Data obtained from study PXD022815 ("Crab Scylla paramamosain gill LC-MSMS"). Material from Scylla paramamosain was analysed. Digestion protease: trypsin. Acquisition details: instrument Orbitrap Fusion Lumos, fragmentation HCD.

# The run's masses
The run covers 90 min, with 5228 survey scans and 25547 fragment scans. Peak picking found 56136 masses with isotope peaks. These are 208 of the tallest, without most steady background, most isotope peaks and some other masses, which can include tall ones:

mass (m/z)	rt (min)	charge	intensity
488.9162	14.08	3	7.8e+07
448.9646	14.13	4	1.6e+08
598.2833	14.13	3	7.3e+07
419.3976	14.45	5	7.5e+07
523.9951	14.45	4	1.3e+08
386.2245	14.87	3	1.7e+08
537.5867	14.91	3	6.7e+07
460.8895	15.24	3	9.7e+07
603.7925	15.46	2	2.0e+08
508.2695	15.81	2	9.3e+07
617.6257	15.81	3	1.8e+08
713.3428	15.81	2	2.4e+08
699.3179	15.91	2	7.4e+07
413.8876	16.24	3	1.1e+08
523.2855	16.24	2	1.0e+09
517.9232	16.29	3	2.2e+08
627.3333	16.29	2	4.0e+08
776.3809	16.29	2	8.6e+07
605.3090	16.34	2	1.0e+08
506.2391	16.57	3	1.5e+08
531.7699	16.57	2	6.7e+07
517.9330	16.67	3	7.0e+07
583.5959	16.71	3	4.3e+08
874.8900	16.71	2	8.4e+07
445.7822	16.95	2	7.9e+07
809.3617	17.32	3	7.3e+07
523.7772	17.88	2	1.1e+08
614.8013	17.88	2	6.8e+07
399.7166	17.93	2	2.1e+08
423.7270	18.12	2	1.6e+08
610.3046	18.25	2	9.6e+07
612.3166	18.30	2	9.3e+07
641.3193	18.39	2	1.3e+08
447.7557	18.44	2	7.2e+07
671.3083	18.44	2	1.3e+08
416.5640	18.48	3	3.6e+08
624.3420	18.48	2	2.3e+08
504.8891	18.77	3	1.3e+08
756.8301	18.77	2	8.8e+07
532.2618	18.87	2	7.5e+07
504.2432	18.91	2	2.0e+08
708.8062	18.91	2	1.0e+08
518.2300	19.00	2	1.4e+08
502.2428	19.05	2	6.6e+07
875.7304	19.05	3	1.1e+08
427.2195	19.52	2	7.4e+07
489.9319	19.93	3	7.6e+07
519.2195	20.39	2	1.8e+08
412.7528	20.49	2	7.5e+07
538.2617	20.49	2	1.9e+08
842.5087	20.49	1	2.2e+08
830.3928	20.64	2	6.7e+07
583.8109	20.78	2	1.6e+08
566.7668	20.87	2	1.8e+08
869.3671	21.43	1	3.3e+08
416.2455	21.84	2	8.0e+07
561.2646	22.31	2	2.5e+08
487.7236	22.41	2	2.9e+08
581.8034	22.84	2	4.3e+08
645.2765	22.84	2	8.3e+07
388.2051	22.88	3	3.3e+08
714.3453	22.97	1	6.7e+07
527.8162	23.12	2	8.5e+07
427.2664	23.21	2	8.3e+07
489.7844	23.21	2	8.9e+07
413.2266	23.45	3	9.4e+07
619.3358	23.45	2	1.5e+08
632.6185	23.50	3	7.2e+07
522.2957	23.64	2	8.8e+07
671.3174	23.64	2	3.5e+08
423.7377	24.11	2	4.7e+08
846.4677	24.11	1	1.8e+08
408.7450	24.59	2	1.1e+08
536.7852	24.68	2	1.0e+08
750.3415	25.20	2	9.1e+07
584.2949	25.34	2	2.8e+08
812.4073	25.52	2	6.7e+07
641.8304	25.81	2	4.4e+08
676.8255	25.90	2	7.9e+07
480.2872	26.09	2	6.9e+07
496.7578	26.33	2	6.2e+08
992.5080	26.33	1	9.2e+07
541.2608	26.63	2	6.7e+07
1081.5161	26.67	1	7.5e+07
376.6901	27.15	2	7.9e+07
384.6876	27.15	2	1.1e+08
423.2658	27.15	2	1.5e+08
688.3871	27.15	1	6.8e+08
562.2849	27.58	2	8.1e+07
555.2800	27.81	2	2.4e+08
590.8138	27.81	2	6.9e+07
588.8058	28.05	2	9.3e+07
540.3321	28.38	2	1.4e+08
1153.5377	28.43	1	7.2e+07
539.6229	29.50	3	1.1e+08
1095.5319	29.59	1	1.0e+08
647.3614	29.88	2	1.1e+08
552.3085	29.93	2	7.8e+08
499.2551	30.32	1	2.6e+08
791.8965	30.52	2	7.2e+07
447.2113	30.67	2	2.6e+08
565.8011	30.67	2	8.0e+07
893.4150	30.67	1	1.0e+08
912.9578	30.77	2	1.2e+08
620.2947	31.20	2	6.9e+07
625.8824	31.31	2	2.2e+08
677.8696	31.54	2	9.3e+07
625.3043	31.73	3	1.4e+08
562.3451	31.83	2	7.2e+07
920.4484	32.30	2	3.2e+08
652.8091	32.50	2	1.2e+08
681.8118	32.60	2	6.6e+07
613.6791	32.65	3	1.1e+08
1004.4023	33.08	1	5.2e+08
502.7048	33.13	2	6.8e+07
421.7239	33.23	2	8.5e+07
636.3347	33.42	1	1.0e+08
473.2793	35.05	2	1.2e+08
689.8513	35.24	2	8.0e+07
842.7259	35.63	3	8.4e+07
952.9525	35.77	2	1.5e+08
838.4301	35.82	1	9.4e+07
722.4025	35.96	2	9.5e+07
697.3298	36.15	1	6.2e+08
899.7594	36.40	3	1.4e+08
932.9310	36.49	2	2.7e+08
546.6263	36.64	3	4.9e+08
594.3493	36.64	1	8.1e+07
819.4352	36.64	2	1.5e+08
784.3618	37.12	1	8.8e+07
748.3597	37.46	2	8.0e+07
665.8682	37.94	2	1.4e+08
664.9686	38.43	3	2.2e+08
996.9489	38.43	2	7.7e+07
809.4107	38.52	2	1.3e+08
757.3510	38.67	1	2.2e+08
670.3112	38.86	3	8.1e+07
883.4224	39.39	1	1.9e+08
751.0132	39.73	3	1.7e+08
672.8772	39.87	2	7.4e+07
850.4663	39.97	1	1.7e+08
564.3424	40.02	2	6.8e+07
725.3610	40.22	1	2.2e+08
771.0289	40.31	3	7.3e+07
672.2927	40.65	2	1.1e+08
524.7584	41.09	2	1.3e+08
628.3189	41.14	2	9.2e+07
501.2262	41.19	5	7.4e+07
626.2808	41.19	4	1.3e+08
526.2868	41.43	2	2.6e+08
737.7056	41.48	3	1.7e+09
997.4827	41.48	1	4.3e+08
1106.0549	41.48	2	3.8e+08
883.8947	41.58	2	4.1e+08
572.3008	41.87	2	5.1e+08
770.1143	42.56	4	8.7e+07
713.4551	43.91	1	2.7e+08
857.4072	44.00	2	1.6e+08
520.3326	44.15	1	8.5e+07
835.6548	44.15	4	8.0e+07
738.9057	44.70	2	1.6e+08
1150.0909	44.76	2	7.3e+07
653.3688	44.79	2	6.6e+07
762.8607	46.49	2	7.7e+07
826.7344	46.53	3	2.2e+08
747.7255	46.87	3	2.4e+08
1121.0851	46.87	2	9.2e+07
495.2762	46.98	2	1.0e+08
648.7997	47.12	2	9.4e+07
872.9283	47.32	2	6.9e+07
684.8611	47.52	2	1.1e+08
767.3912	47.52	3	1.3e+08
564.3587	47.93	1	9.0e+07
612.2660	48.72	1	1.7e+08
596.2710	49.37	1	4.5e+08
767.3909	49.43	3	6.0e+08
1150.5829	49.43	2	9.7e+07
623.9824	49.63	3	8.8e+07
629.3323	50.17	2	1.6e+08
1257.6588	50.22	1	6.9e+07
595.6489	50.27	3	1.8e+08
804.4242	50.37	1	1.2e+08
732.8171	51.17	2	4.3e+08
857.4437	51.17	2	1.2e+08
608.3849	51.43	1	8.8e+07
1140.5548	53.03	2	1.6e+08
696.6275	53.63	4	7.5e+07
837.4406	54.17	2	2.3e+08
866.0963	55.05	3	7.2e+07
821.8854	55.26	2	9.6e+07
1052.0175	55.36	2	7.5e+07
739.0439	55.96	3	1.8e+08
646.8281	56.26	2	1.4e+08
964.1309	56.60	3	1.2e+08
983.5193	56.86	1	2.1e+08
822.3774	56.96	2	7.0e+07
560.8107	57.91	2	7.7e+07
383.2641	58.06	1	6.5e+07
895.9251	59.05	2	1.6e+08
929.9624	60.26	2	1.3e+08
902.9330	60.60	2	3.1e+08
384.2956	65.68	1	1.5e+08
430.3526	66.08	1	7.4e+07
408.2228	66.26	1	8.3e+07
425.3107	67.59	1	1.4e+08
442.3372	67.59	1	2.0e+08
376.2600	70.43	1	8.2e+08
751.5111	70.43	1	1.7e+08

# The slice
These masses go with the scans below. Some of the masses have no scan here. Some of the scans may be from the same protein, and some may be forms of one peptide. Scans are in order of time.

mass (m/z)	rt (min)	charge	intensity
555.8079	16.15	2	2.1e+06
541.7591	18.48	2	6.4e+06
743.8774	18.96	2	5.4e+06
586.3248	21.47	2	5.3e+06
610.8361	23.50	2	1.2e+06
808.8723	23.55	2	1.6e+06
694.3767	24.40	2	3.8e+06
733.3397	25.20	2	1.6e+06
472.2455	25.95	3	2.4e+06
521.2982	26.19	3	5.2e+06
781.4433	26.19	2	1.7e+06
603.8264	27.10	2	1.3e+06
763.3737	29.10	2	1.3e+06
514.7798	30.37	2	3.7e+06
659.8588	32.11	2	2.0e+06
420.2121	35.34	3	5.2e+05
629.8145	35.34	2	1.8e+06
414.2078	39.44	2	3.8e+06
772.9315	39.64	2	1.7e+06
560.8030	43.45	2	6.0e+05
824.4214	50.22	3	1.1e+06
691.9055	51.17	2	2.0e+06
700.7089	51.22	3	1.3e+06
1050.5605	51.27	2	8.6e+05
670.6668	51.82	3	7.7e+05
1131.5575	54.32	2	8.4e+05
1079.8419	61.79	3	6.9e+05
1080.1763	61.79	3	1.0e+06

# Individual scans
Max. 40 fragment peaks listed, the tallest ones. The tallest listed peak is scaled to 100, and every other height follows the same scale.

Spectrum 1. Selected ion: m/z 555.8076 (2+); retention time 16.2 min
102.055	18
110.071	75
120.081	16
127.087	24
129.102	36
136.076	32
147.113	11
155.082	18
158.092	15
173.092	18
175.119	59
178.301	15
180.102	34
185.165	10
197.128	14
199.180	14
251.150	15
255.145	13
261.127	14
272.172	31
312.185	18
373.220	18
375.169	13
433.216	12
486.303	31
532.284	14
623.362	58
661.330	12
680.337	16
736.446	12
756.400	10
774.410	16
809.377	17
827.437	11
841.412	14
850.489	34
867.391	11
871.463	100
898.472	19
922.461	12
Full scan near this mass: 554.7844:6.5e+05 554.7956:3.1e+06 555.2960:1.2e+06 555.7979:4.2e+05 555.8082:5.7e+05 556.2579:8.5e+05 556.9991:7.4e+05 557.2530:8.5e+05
Ranking:
- LM(ox)NIHITPR (confidence 99%)
Source protein: 6-phosphofructo-2-kinase domain-containing protein (O3P69_005362, A0AAW0UBQ6)
Explained peaks: {"110.071": "imm. H", "175.119": "y(1)", "623.362": "y(5)", "850.489": "y(7)", "272.172": "y(2)", "486.303": "y(4)", "312.185": "y(5)++", "373.220": "y(3)", "158.092": "y(1)-NH3", "251.150": "internal IH", "261.127": "b(2)", "197.128": "b(2)-CH4SO", "255.145": "y(2)-NH3", "375.169": "b(3)", "736.446": "y(6)"}

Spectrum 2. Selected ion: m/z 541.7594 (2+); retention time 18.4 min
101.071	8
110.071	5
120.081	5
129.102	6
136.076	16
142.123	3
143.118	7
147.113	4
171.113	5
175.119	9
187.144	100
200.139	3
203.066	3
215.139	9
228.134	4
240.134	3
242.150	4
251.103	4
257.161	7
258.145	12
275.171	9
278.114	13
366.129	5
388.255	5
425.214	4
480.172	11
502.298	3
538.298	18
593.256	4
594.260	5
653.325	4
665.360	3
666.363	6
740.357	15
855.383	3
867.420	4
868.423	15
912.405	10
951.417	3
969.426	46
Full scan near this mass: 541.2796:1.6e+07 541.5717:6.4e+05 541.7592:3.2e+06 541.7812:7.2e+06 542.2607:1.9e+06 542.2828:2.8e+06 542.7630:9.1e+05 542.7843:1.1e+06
Ranking:
- IGGDSDLSYR (confidence 99%)
Source protein: 6-phosphofructo-2-kinase domain-containing protein (O3P69_005362, A0AAW0UBQ6)
Explained peaks: {"969.426": "y(9)", "538.298": "y(4)", "136.076": "imm. Y", "740.357": "y(6)", "912.405": "y(8)", "175.119": "y(1)", "143.118": "a(2)", "171.113": "b(2)", "425.214": "y(3)", "228.134": "b(3)", "653.325": "y(5)", "855.383": "y(7)", "951.417": "y(9)-H2O", "200.139": "a(3)"}

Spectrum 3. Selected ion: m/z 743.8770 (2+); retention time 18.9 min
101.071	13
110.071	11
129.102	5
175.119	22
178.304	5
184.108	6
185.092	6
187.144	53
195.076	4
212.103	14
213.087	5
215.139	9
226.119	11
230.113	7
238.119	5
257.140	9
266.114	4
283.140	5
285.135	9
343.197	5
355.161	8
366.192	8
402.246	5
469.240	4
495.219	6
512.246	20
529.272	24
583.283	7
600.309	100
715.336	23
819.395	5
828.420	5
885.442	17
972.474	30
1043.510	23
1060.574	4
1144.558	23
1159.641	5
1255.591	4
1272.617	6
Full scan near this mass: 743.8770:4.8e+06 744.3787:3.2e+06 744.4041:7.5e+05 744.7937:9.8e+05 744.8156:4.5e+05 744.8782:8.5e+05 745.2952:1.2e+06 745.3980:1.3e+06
Ranking:
- TIQTASGIDAPQER (confidence 99%)
Source protein: 6-phosphofructo-2-kinase domain-containing protein (O3P69_005362, A0AAW0UBQ6)
Explained peaks: {"600.309": "y(5)", "187.144": "a(2)", "972.474": "y(9)", "529.272": "y(4)", "1043.510": "y(10)", "1144.558": "y(11)", "715.336": "y(6)", "175.119": "y(1)", "512.246": "y(4)-NH3", "885.442": "y(8)", "212.103": "internal QT-H2O", "101.071": "imm. Q", "226.119": "internal PQ", "215.139": "b(2)", "355.161": "internal PQE", "230.113": "internal QT", "583.283": "y(5)-NH3", "1272.617": "y(12)", "828.420": "y(7)", "343.197": "b(3)", "1255.591": "y(12)-NH3"}

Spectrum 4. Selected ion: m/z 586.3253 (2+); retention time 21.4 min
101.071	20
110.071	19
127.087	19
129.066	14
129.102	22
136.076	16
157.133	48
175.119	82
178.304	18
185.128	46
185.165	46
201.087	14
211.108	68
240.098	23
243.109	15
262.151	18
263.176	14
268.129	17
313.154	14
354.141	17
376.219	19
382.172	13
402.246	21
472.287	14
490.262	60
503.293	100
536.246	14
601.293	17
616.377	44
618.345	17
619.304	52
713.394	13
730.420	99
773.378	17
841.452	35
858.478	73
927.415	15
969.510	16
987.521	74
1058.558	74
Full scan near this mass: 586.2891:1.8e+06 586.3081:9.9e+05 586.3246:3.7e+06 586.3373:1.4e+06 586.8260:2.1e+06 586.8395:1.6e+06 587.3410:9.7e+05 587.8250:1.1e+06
Ranking:
- IAEQNITNLR (confidence 99%)
Source protein: 6-phosphofructo-2-kinase domain-containing protein (O3P69_005362, A0AAW0UBQ6)
Explained peaks: {"503.293": "y(4)", "730.420": "y(6)", "175.119": "y(1)", "1058.558": "y(9)", "987.521": "y(8)", "858.478": "y(7)", "157.133": "a(2)", "185.128": "b(2)", "616.377": "y(5)", "841.452": "y(7)-NH3", "402.246": "y(3)", "101.071": "imm. Q", "969.510": "y(8)-H2O", "243.109": "internal QN", "201.087": "internal AE", "713.394": "y(6)-NH3"}

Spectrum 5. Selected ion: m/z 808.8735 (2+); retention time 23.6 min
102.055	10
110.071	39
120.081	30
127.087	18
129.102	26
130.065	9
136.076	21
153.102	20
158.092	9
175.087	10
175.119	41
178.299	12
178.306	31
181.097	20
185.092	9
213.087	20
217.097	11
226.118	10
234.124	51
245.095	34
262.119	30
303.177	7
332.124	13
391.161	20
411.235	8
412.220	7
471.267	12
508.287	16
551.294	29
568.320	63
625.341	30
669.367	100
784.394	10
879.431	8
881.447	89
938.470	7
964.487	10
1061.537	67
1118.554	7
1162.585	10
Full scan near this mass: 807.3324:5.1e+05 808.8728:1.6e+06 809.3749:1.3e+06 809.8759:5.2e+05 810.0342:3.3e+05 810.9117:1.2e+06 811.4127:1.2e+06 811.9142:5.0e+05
Ranking:
- NFETPM(ox)PDTPPAGAR (confidence 95%)
- NFETP(ox)MPDTPPAGAR (confidence 5%)
The peaks do not settle the modification site.
Source protein: Enoyl reductase (ER) domain-containing protein (O3P69_002727, A0AAW0UNY2)
Explained peaks under the best match: {"669.367": "y(7)", "881.447": "y(9)", "1061.537": "y(11)-CH4SO", "568.320": "y(6)", "234.124": "a(2)", "175.119": "y(1)", "245.095": "b(2)-NH3", "120.081": "imm. F", "262.119": "b(2)", "551.294": "y(6)-NH3", "213.087": "internal PD", "391.161": "b(3)", "471.267": "y(5)", "102.055": "imm. E", "1162.585": "y(12)-CH4SO", "784.394": "y(8)", "964.487": "y(10)-CH4SO", "226.118": "internal PAG", "158.092": "y(1)-NH3", "185.092": "internal PD-CO", "303.177": "y(3)"}

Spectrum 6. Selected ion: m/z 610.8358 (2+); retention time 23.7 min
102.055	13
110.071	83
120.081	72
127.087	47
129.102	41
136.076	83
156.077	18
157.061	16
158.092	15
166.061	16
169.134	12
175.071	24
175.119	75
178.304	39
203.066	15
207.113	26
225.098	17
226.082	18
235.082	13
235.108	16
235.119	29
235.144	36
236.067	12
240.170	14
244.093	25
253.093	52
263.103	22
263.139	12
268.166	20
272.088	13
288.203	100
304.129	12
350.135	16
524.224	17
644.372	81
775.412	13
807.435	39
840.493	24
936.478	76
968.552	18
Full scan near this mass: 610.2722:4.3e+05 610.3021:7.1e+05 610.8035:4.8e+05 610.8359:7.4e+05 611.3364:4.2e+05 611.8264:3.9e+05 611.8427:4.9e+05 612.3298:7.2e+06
Ranking:
- IK(carb)EYPTASLR (confidence 65%)
- (carb)-IKEYPTASLR (confidence 20%)
The peaks do not settle the modification site.
Source protein: Uncharacterized protein (O3P69_011594, A0AAW0T7K5)
Explained peaks under the best match: {"288.203": "y(2)", "136.076": "imm. Y", "644.372": "y(6)", "936.478": "y(8)", "175.119": "y(1)", "807.435": "y(7)", "268.166": "b(2)-NH3", "158.092": "y(1)-NH3", "102.055": "imm. E"}

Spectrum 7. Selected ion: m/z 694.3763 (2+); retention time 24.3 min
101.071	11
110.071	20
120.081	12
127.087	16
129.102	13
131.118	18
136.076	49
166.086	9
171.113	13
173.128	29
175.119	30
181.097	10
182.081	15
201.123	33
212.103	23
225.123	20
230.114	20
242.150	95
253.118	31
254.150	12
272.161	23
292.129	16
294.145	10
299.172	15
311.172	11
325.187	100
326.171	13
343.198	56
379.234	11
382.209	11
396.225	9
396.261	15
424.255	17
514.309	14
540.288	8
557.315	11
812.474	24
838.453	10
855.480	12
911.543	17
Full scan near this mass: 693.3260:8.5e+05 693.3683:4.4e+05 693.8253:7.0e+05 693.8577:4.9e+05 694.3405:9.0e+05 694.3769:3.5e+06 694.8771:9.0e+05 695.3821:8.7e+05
Ranking:
- AAYQVANLPK(carb)GGR (confidence 30%)
- none of these (confidence 70%)
Source protein: Ubiquitin-fold modifier-conjugating enzyme 1 (O3P69_017918, A0AAW0TJH5), if the peptide is right
Explained peaks: {"136.076": "imm. Y", "175.119": "y(1)", "855.480": "y(8)", "101.071": "imm. Q", "557.315": "y(5)", "838.453": "y(8)-NH3", "540.288": "y(5)-NH3"}

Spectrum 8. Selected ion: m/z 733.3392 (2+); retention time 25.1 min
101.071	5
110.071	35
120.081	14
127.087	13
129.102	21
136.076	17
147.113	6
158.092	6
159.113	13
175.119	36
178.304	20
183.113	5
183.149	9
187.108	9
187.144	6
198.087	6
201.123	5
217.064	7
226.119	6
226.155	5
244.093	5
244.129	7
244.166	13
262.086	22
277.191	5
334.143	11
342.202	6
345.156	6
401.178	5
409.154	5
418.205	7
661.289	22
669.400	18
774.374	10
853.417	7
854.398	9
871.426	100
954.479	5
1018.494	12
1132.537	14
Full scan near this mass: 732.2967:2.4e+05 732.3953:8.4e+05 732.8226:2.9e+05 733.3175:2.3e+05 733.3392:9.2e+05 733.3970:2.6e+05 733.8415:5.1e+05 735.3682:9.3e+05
Ranking:
- SVM(ox)NFPIGGENER (confidence 99%)
Source protein: fumarate hydratase (O3P69_000423, A0AAW0UY81)
Explained peaks: {"871.426": "y(8)", "175.119": "y(1)", "661.289": "y(6)", "262.086": "internal M(ox)N", "1132.537": "y(10)", "120.081": "imm. F", "159.113": "a(2)", "1018.494": "y(9)", "334.143": "b(3)", "774.374": "y(7)", "187.108": "b(2)", "854.398": "y(8)-NH3", "418.205": "y(3)", "853.417": "y(8)-H2O", "158.092": "y(1)-NH3", "409.154": "internal M(ox)NF", "244.093": "internal EN", "401.178": "y(3)-NH3"}

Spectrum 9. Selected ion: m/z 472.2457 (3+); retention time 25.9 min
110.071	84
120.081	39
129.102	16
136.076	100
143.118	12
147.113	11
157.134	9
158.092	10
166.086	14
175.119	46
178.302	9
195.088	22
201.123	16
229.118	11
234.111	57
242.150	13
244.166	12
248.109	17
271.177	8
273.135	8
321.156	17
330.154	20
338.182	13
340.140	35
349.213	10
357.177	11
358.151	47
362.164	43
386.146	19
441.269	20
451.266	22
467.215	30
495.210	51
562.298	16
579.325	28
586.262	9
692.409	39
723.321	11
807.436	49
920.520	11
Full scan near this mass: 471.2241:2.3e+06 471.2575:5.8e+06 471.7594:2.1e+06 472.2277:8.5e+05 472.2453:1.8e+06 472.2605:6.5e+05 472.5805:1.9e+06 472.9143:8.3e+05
Ranking:
- HGYHIDIQLYR (confidence 99%)
Source protein: Uncharacterized protein (O3P69_011594, A0AAW0T7K5)
Explained peaks: {"136.076": "imm. Y", "110.071": "imm. H", "495.210": "b(4)", "807.436": "y(6)", "358.151": "b(3)", "175.119": "y(1)", "362.164": "b(6)++", "692.409": "y(5)", "340.140": "b(3)-H2O", "467.215": "a(4)", "579.325": "y(4)", "451.266": "y(3)", "195.088": "b(2)", "330.154": "a(3)", "321.156": "y(2)-NH3", "248.109": "b(4)++", "562.298": "y(4)-NH3", "201.123": "internal ID-CO", "338.182": "y(2)", "242.150": "internal IQ", "723.321": "b(6)", "229.118": "internal ID", "357.177": "internal DIQ", "920.520": "y(7)", "158.092": "y(1)-NH3"}

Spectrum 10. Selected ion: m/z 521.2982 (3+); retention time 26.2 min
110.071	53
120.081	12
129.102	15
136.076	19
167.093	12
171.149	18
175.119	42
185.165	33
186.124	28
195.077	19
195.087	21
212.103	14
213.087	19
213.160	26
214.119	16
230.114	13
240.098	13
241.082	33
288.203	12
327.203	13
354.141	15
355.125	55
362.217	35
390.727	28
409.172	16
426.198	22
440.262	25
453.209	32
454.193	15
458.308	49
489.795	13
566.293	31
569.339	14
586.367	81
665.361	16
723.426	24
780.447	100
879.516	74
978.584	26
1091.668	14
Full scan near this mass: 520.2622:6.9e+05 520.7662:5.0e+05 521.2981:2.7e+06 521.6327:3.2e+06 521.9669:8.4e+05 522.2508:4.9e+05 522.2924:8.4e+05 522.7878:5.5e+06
Ranking:
- QENVLVVGHQAVLR (confidence 99%)
Source protein: 6-phosphofructo-2-kinase domain-containing protein (O3P69_005362, A0AAW0UBQ6)
Explained peaks: {"780.447": "y(7)", "586.367": "y(5)", "879.516": "y(8)", "355.125": "b(3)-NH3", "110.071": "imm. H", "458.308": "y(4)", "175.119": "y(1)", "362.217": "y(6)++", "185.165": "internal VL-CO", "241.082": "b(2)-NH3", "453.209": "b(4)-H2O", "566.293": "b(5)-H2O", "390.727": "y(7)++", "186.124": "internal NV-CO", "978.584": "y(9)", "213.160": "internal VL", "440.262": "y(8)++", "723.426": "y(6)", "195.087": "internal GH", "214.119": "internal NV", "665.361": "b(6)-H2O", "354.141": "b(3)-H2O", "454.193": "b(4)-NH3", "1091.668": "y(10)", "569.339": "y(5)-NH3", "230.114": "a(2)", "489.795": "y(9)++", "327.203": "internal NVL", "240.098": "b(2)-H2O", "288.203": "y(2)", "167.093": "internal GH-CO"}

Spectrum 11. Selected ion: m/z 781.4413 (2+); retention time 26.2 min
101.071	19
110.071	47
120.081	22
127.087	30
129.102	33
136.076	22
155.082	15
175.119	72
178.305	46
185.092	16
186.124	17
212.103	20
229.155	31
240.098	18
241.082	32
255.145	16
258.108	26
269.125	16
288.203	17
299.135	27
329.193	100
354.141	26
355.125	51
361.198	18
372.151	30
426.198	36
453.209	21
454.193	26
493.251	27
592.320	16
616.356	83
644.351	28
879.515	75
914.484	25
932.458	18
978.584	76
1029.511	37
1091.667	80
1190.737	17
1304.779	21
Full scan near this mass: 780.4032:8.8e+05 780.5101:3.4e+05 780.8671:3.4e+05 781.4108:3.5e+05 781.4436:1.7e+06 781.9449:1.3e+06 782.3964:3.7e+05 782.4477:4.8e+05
Same neutral mass as scan 10, in a different charge state and at about the same time. Shared peaks include that scan's y(1), y(2), y(8), y(9) and y(10).
Ranking:
- QENVLVVGHQAVLR (confidence 99%)
Source protein: 6-phosphofructo-2-kinase domain-containing protein (O3P69_005362, A0AAW0UBQ6)
Explained peaks: {"1091.667": "y(10)", "978.584": "y(9)", "879.515": "y(8)", "175.119": "y(1)", "355.125": "b(3)-NH3", "110.071": "imm. H", "241.082": "b(2)-NH3", "372.151": "b(3)", "258.108": "b(2)", "354.141": "b(3)-H2O", "454.193": "b(4)-NH3", "1304.779": "y(12)", "453.209": "b(4)-H2O", "101.071": "a(1)", "240.098": "b(2)-H2O", "288.203": "y(2)", "1190.737": "y(11)"}

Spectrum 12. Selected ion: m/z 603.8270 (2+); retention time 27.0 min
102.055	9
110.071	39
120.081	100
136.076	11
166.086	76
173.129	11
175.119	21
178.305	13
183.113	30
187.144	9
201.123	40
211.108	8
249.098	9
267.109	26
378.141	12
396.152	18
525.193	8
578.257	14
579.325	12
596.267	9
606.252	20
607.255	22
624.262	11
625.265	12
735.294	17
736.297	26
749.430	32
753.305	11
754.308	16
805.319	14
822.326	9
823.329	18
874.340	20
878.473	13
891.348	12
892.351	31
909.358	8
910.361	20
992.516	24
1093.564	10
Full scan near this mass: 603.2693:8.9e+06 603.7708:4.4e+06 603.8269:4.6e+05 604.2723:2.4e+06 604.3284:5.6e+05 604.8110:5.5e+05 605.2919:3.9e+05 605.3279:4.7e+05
Ranking:
- LTNEGIQYLR (confidence 99%)
Source protein: Plectin/eS10 N-terminal domain-containing protein (O3P69_016606, A0AAW0SY20)
Explained peaks: {"749.430": "y(6)", "992.516": "y(8)", "175.119": "y(1)", "878.473": "y(7)", "579.325": "y(4)", "136.076": "imm. Y", "1093.564": "y(9)", "187.144": "a(2)", "102.055": "imm. E"}

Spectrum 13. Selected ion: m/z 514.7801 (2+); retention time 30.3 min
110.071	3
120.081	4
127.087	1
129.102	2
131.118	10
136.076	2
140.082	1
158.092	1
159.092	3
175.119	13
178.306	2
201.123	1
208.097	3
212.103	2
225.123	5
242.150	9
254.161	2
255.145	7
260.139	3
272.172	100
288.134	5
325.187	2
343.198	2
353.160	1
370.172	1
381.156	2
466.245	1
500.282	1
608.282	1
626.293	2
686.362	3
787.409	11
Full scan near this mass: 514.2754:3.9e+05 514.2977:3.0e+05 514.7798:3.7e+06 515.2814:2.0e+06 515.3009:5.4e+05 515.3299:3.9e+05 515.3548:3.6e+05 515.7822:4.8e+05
Ranking:
- LQTWIDPR (confidence 99%)
Source protein: Uncharacterized protein (O3P69_011594, A0AAW0T7K5)
Explained peaks: {"272.172": "y(2)", "175.119": "y(1)", "787.409": "y(6)", "242.150": "b(2)", "255.145": "y(2)-NH3", "225.123": "b(2)-NH3", "288.134": "internal TW", "260.139": "internal TW-CO", "686.362": "y(5)", "159.092": "imm. W", "254.161": "y(2)-H2O", "343.198": "b(3)", "325.187": "b(3)-H2O", "370.172": "y(3)-NH3", "158.092": "y(1)-NH3", "500.282": "y(4)"}

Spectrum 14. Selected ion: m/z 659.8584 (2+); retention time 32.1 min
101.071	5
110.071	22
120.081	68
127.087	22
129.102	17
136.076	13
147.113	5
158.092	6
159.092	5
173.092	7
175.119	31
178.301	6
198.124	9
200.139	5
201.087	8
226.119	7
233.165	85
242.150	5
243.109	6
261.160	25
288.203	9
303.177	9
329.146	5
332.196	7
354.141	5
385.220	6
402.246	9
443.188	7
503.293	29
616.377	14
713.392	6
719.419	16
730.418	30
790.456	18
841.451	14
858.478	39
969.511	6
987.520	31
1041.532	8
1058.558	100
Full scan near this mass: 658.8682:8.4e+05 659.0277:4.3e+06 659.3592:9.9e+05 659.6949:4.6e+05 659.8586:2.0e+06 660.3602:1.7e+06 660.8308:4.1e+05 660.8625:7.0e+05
Against scan 4, the neutral mass is about 147.07 Da heavier. Shared peaks include that scan's y(1), y(3), y(4), y(5), y(6), y(7), y(8) and y(9). Shifted by that mass: scan 4's b(2) to 332.196 (b(3) here).
Ranking:
- FIAEQNITNLR (confidence 99%)
Source protein: 6-phosphofructo-2-kinase domain-containing protein (O3P69_005362, A0AAW0UBQ6)
Explained peaks: {"1058.558": "y(9)", "233.165": "a(2)", "120.081": "imm. F", "858.478": "y(7)", "987.520": "y(8)", "175.119": "y(1)", "730.418": "y(6)", "503.293": "y(4)", "261.160": "b(2)", "841.451": "y(7)-NH3", "616.377": "y(5)", "402.246": "y(3)", "288.203": "y(2)", "201.087": "internal AE", "1041.532": "y(9)-NH3", "443.188": "internal AEQN", "332.196": "b(3)", "173.092": "internal AE-CO", "158.092": "y(1)-NH3", "969.511": "y(8)-H2O", "243.109": "internal QN", "713.392": "y(6)-NH3", "385.220": "y(3)-NH3", "329.146": "internal AEQ", "101.071": "imm. Q"}

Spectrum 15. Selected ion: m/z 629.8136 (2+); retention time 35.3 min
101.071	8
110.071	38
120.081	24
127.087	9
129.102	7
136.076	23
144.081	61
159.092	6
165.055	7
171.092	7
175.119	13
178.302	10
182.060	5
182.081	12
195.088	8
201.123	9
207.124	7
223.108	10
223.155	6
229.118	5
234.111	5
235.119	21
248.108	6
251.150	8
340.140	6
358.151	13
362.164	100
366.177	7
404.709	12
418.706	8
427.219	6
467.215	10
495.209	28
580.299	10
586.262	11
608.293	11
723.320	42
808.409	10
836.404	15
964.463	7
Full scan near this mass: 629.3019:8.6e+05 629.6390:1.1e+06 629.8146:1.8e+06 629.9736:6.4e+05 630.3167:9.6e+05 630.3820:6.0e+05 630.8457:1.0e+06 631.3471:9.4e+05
Against scan 9, this peptide measures about 156.10 Da lighter. Shared peaks include scan 9's b(2), b(3), b(4), b(6) and b(6)++. Moved by the same mass: scan 9's y(2) to 182.081 (y(1) here).
Ranking:
- HGYHIDIQLY (confidence 99%)
Source protein: Uncharacterized protein (O3P69_011594, A0AAW0T7K5)
Explained peaks: {"362.164": "b(6)++", "723.320": "b(6)", "110.071": "imm. H", "495.209": "b(4)", "136.076": "imm. Y", "836.404": "b(7)", "358.151": "b(3)", "182.081": "y(1)", "608.293": "b(5)", "808.409": "a(7)", "580.299": "a(5)", "467.215": "a(4)", "201.123": "internal ID-CO", "101.071": "imm. Q", "251.150": "internal HI", "195.088": "b(2)", "418.706": "b(7)++", "964.463": "b(8)", "366.177": "internal HID", "340.140": "b(3)-H2O", "223.155": "internal HI-CO", "229.118": "internal ID"}

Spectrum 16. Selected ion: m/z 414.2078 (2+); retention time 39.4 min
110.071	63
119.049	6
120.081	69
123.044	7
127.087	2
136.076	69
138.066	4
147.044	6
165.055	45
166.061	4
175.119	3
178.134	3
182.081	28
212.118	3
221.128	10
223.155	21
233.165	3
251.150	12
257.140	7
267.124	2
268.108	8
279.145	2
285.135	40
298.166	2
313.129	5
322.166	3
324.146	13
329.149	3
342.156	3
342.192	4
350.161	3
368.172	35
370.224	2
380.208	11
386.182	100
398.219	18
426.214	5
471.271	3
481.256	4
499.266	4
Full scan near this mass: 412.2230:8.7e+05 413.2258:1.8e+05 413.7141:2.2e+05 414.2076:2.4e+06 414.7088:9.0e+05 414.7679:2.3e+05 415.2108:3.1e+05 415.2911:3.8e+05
Ranking: unidentified

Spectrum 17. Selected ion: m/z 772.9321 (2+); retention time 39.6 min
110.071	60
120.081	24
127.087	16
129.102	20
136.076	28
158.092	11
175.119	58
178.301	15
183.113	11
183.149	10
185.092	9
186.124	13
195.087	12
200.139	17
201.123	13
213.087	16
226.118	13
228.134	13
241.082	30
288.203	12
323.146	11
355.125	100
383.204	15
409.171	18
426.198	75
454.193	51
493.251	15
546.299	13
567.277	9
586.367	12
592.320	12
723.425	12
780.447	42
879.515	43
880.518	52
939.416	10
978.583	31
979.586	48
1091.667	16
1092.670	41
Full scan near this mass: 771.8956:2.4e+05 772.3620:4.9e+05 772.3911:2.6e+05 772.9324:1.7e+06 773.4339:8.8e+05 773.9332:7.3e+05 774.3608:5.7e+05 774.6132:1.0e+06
Compared with scan 11, this peptide measures about 17.02 Da lighter. Shared peaks include that scan's y(1), y(2), y(8), y(9) and y(10). Moved by the same mass: scan 11's b(3) to 355.125.
Ranking:
- (pyro)-QENVLVVGHQAVLR (confidence 99%)
Source protein: 6-phosphofructo-2-kinase domain-containing protein (O3P69_005362, A0AAW0UBQ6)
Explained peaks: {"355.125": "b(3)", "426.198": "a(4)", "110.071": "imm. H", "175.119": "y(1)", "454.193": "b(4)", "879.515": "y(8)", "780.447": "y(7)", "978.583": "y(9)", "241.082": "b(2)", "213.087": "a(2)", "1091.667": "y(10)", "723.425": "y(6)", "195.087": "internal GH", "586.367": "y(5)", "288.203": "y(2)", "158.092": "y(1)-NH3", "323.146": "internal GHQ", "567.277": "b(5)"}

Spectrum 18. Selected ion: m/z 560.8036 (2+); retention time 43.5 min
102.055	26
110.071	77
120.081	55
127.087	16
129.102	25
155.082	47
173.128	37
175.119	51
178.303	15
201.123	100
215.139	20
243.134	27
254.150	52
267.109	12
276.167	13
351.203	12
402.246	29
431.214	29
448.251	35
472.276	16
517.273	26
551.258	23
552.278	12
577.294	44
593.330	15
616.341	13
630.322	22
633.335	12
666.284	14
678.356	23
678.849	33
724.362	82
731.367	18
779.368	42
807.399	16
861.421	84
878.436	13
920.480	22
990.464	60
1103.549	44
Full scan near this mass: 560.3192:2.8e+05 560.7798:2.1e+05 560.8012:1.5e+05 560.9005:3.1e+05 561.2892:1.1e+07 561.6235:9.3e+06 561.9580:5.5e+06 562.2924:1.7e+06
Ranking:
- SILELENFR (confidence 99%)
Source protein: Uncharacterized protein (O3P69_004101, A0AAW0UHL0)
Explained peaks: {"201.123": "b(2)", "120.081": "imm. F", "175.119": "y(1)", "173.128": "a(2)", "102.055": "imm. E", "678.356": "y(5)", "920.480": "y(7)", "807.399": "y(6)"}

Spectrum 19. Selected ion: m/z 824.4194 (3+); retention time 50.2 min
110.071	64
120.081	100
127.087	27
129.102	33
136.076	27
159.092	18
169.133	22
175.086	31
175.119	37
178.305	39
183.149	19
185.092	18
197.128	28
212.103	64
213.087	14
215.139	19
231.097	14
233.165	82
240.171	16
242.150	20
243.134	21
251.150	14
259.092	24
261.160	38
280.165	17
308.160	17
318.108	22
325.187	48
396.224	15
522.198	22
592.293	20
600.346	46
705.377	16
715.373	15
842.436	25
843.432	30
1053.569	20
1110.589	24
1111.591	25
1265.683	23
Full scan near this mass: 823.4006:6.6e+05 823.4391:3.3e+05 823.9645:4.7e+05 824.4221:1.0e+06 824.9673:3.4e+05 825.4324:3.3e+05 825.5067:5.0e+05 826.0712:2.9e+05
Ranking:
- FLEELQNTTEPVVQHLSEASAK isolated at M+1 (confidence 60%)
- none of these (confidence 40%)
Source protein: Transaldolase (O3P69_008773, A0AAW0SMW0), if the peptide is right
Explained peaks: {"120.081": "imm. F", "233.165": "a(2)", "110.071": "imm. H", "261.160": "b(2)", "129.102": "y(1)-H2O", "843.432": "y(8) M+1", "842.436": "y(8)", "1265.683": "y(12)", "592.293": "y(6)", "705.377": "y(7)"}

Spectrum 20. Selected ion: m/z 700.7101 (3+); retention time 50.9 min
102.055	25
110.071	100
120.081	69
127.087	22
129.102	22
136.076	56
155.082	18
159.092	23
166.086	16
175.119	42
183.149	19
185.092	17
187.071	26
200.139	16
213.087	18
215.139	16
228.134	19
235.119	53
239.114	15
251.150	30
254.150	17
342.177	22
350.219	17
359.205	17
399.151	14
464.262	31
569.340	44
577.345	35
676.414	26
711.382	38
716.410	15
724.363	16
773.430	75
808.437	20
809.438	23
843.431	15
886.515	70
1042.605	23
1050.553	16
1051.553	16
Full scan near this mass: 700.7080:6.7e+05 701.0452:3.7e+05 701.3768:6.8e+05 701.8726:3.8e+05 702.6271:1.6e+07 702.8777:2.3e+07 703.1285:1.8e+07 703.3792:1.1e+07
Ranking:
- NLVHLVSTGEIEPPPHTIF (confidence 90%)
Source protein: Enoyl reductase (ER) domain-containing protein (O3P69_002727, A0AAW0UNY2)
Explained peaks: {"110.071": "imm. H", "120.081": "imm. F", "711.382": "y(6)", "577.345": "b(5)", "464.262": "b(4)", "676.414": "b(6)", "102.055": "imm. E", "808.437": "y(7)", "228.134": "b(2)", "350.219": "internal LVH", "1051.553": "b(10) M+1", "200.139": "a(2)", "1050.553": "b(10)", "166.086": "y(1)"}

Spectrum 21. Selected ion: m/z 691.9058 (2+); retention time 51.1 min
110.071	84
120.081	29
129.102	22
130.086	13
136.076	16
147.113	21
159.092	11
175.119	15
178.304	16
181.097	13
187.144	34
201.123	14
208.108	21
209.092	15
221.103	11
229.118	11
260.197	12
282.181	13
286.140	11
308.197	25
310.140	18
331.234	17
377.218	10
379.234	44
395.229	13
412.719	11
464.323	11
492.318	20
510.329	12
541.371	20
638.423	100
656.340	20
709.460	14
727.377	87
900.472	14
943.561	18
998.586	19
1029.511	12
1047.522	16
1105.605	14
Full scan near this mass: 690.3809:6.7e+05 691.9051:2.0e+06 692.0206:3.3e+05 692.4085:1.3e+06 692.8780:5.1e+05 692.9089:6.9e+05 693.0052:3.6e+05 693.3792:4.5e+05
Ranking:
- QPTISFAPPIALK (confidence 99%)
Source protein: Uncharacterized protein (O3P69_011594, A0AAW0T7K5)
Explained peaks: {"638.423": "y(6)", "727.377": "b(7)-H2O", "379.234": "internal APPI", "120.081": "imm. F", "308.197": "internal PPI", "129.102": "y(1)-H2O", "147.113": "y(1)", "208.108": "b(2)-H2O", "656.340": "b(6)-H2O", "541.371": "y(5)", "492.318": "internal PPIAL", "310.140": "b(3)-NH3", "943.561": "y(9)", "331.234": "y(3)", "209.092": "b(2)-NH3", "201.123": "internal IS", "1105.605": "b(11)-H2O", "709.460": "y(7)", "282.181": "internal PIA", "130.086": "y(1)-NH3", "260.197": "y(2)"}

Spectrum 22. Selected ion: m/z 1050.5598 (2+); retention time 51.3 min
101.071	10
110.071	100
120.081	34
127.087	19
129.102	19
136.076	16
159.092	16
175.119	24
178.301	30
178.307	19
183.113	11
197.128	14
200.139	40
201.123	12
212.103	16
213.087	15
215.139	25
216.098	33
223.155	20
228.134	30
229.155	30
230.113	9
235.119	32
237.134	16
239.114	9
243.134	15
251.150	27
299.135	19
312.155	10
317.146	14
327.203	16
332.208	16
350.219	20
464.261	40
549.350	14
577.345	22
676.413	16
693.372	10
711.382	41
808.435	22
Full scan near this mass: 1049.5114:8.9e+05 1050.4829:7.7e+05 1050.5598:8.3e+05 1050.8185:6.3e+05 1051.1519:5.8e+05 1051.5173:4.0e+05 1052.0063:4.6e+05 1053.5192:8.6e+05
Same neutral mass as scan 20, in a different charge state and at about the same time. Recurring here: that scan's b(2), b(4), b(5), b(6), y(6) and y(7).
Ranking:
- NLVHLVSTGEIEPPPHTIF (confidence 90%)
Source protein: Enoyl reductase (ER) domain-containing protein (O3P69_002727, A0AAW0UNY2)
Explained peaks: {"110.071": "imm. H", "711.382": "y(6)", "200.139": "a(2)", "464.261": "b(4)", "120.081": "imm. F", "235.119": "internal PH", "228.134": "b(2)", "251.150": "internal HL", "215.139": "internal TI", "808.435": "y(7)", "577.345": "b(5)", "350.219": "internal LVH", "223.155": "internal HL-CO", "327.203": "b(3)", "676.413": "b(6)", "237.134": "internal VH", "243.134": "internal EI", "549.350": "a(5)", "197.128": "internal TI-H2O", "693.372": "y(6)-H2O", "239.114": "internal HT"}

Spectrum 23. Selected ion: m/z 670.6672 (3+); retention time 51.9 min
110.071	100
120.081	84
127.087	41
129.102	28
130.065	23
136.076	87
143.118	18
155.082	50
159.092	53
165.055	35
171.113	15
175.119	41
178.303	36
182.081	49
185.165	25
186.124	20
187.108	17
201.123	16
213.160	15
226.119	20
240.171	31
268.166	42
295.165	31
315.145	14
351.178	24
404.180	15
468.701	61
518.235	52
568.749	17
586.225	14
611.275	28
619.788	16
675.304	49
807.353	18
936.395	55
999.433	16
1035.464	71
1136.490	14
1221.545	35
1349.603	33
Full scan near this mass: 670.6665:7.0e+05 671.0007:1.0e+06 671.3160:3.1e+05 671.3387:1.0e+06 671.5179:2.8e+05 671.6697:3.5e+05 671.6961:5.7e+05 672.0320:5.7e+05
Ranking:
- NVHFGDHEVWQPGIVLY (confidence 99%)
Source protein: Uncharacterized protein (O3P69_011594, A0AAW0T7K5)
Explained peaks: {"110.071": "imm. H", "136.076": "imm. Y", "120.081": "imm. F", "1035.464": "b(9)", "468.701": "b(8)++", "936.395": "b(8)", "159.092": "imm. W", "518.235": "b(9)++", "155.082": "internal PG", "182.081": "y(1)", "675.304": "b(11)++", "268.166": "internal PGI", "127.087": "internal PG-CO", "1221.545": "b(10)", "1349.603": "b(11)", "295.165": "y(2)", "611.275": "b(10)++", "185.165": "internal IV-CO", "351.178": "b(3)", "226.119": "internal QP", "186.124": "a(2)", "807.353": "b(7)", "143.118": "internal GI-CO", "213.160": "internal IV", "171.113": "internal GI", "404.180": "b(7)++", "315.145": "internal WQ"}

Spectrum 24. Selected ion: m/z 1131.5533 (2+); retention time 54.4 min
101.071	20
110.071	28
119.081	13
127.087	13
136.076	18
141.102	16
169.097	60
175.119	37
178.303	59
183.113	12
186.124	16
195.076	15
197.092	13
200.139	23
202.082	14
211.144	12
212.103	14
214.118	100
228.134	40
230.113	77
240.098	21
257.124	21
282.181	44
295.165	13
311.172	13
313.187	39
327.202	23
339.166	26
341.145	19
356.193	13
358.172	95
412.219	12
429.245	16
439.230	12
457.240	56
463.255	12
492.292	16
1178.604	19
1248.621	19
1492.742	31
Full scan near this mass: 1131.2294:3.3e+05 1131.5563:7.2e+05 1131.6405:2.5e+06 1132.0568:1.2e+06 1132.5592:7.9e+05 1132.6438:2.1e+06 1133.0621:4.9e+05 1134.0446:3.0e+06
Ranking:
- VNVVQWNEDLYEEQLVER (confidence 60%)
- none of these (confidence 40%)
Source protein: Enoyl reductase (ER) domain-containing protein (O3P69_002727, A0AAW0UNY2), if the peptide is right
Explained peaks: {"214.118": "b(2)", "313.187": "b(3)", "175.119": "y(1)", "327.202": "internal VVQ", "101.071": "imm. Q", "1178.604": "y(9)", "136.076": "imm. Y", "186.124": "a(2)", "197.092": "b(2)-NH3"}

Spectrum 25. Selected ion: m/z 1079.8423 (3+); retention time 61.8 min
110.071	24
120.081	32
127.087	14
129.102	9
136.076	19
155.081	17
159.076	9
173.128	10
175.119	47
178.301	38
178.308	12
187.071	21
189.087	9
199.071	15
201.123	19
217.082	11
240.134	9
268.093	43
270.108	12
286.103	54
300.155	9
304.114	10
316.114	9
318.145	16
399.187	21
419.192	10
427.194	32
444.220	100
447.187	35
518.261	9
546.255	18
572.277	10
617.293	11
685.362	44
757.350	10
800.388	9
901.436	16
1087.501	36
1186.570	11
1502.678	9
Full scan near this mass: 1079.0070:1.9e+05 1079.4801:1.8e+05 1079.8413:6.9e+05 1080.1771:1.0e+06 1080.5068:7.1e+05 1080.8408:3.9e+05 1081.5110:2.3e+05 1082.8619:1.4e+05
Ranking:
- DTSLFPGYEVAGTVDALGEEVGETDLQPGDR (confidence 90%)
Source protein: Enoyl reductase (ER) domain-containing protein (O3P69_002727, A0AAW0UNY2)
Explained peaks: {"444.220": "y(4)", "286.103": "b(3)-H2O", "175.119": "y(1)", "685.362": "y(6)", "1087.501": "y(10)", "447.187": "internal PGYE", "120.081": "imm. F", "427.194": "y(4)-NH3", "399.187": "b(4)-H2O", "187.071": "internal DA", "201.123": "internal SL", "136.076": "imm. Y", "546.255": "b(5)-H2O", "155.081": "internal PG", "901.436": "y(8)", "318.145": "internal PGY", "199.071": "b(2)-H2O", "127.087": "internal PG-CO", "270.108": "internal PGD", "217.082": "b(2)", "1186.570": "y(11)", "617.293": "internal PGYEVA", "173.128": "internal SL-CO", "572.277": "y(5)", "304.114": "b(3)", "189.087": "a(2)", "159.076": "internal GT", "800.388": "y(7)", "300.155": "internal EVA", "316.114": "internal GEE"}

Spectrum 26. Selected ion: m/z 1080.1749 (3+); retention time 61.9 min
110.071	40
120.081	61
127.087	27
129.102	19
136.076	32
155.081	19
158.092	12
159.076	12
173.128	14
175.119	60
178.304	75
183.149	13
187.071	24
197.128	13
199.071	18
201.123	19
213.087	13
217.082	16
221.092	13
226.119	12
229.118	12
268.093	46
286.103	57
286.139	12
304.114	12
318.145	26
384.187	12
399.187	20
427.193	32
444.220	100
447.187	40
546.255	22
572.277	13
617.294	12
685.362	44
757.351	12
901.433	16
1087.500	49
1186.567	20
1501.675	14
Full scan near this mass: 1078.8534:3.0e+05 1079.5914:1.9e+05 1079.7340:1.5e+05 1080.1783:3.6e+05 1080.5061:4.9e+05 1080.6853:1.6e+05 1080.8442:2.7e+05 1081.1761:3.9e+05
Ranking:
- DTSLFPGYEVAGTVDALGEEVGETDLQPGDR isolated at M+1 (confidence 90%)
Source protein: Enoyl reductase (ER) domain-containing protein (O3P69_002727, A0AAW0UNY2)
Explained peaks: {"444.220": "y(4)", "120.081": "imm. F", "175.119": "y(1)", "286.103": "b(3)-H2O", "1087.500": "y(10)", "685.362": "y(6)", "447.187": "internal PGYE", "136.076": "imm. Y", "427.193": "y(4)-NH3", "127.087": "internal PG-CO", "318.145": "internal PGY", "187.071": "internal DA", "546.255": "b(5)-H2O", "399.187": "b(4)-H2O", "1186.567": "y(11)", "155.081": "internal PG", "201.123": "internal SL", "199.071": "b(2)-H2O", "901.433": "y(8)", "217.082": "b(2)", "1501.675": "y(14)", "173.128": "internal SL-CO", "572.277": "y(5)", "221.092": "internal GY", "229.118": "internal EV", "304.114": "b(3)", "286.139": "internal VDA", "158.092": "y(1)-NH3", "617.294": "internal PGYEVA", "159.076": "internal GT", "226.119": "internal QP"}

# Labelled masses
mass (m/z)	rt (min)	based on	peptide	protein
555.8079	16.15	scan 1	LM(ox)NIHITPR	6-phosphofructo-2-kinase domain-containing protein (A0AAW0UBQ6)
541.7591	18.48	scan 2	IGGDSDLSYR	6-phosphofructo-2-kinase domain-containing protein (A0AAW0UBQ6)
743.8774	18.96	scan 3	TIQTASGIDAPQER	6-phosphofructo-2-kinase domain-containing protein (A0AAW0UBQ6)
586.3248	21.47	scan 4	IAEQNITNLR	6-phosphofructo-2-kinase domain-containing protein (A0AAW0UBQ6)
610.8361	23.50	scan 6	IK(carb)EYPTASLR (site uncertain)	Uncharacterized protein (A0AAW0T7K5)
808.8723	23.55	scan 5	NFETPM(ox)PDTPPAGAR (site uncertain)	Enoyl reductase (ER) domain-containing protein (A0AAW0UNY2)
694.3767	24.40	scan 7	AAYQVANLPK(carb)GGR (only a guess)	Ubiquitin-fold modifier-conjugating enzyme 1 (A0AAW0TJH5), if the peptide is right
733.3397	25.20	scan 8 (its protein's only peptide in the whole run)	SVM(ox)NFPIGGENER	fumarate hydratase (A0AAW0UY81) (rests on one peptide)
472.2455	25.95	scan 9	HGYHIDIQLYR	Uncharacterized protein (A0AAW0T7K5)
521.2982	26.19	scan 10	QENVLVVGHQAVLR	6-phosphofructo-2-kinase domain-containing protein (A0AAW0UBQ6)
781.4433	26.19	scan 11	QENVLVVGHQAVLR	6-phosphofructo-2-kinase domain-containing protein (A0AAW0UBQ6)
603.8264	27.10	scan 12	LTNEGIQYLR	Plectin/eS10 N-terminal domain-containing protein (A0AAW0SY20)
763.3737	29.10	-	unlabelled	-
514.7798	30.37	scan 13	LQTWIDPR	Uncharacterized protein (A0AAW0T7K5)
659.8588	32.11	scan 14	FIAEQNITNLR	6-phosphofructo-2-kinase domain-containing protein (A0AAW0UBQ6)
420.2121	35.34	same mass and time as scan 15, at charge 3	HGYHIDIQLY	Uncharacterized protein (A0AAW0T7K5)
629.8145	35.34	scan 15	HGYHIDIQLY	Uncharacterized protein (A0AAW0T7K5)
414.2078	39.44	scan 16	unlabelled	-
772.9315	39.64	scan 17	(pyro)-QENVLVVGHQAVLR	6-phosphofructo-2-kinase domain-containing protein (A0AAW0UBQ6)
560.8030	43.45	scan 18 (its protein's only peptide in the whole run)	SILELENFR	Uncharacterized protein (A0AAW0UHL0) (rests on one peptide)
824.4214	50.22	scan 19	FLEELQNTTEPVVQHLSEASAK isolated at M+1 (uncertain)	Transaldolase (A0AAW0SMW0), if the peptide is right
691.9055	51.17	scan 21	QPTISFAPPIALK	Uncharacterized protein (A0AAW0T7K5)
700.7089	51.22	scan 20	NLVHLVSTGEIEPPPHTIF	Enoyl reductase (ER) domain-containing protein (A0AAW0UNY2)
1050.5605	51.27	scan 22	NLVHLVSTGEIEPPPHTIF	Enoyl reductase (ER) domain-containing protein (A0AAW0UNY2)
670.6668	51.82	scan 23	NVHFGDHEVWQPGIVLY	Uncharacterized protein (A0AAW0T7K5)
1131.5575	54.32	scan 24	VNVVQWNEDLYEEQLVER (uncertain)	Enoyl reductase (ER) domain-containing protein (A0AAW0UNY2), if the peptide is right
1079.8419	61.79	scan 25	DTSLFPGYEVAGTVDALGEEVGETDLQPGDR	Enoyl reductase (ER) domain-containing protein (A0AAW0UNY2)
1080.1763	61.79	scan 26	DTSLFPGYEVAGTVDALGEEVGETDLQPGDR isolated at M+1	Enoyl reductase (ER) domain-containing protein (A0AAW0UNY2)

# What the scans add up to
- Scans 1, 2, 3, 4, 10, 11, 14 and 17: 6 peptides of 6-phosphofructo-2-kinase domain-containing protein (O3P69_005362, A0AAW0UBQ6). These scans cover residues 95-103, 121-130, 141-151, 160-173 and 236-249 of its 322 residues.
- Scans 5, 20, 22, 25 and 26: 3 peptides of Enoyl reductase (ER) domain-containing protein (O3P69_002727, A0AAW0UNY2). These scans cover residues 48-62, 101-131 and 342-360 of its 392 residues. Scan 24 may belong here too.
- Scans 6, 9, 13, 15, 21 and 23: 6 peptides of Uncharacterized protein (O3P69_011594, A0AAW0T7K5). These scans cover residues 82-89, 102-118, 178-188, 216-225 and 331-343 of its 418 residues.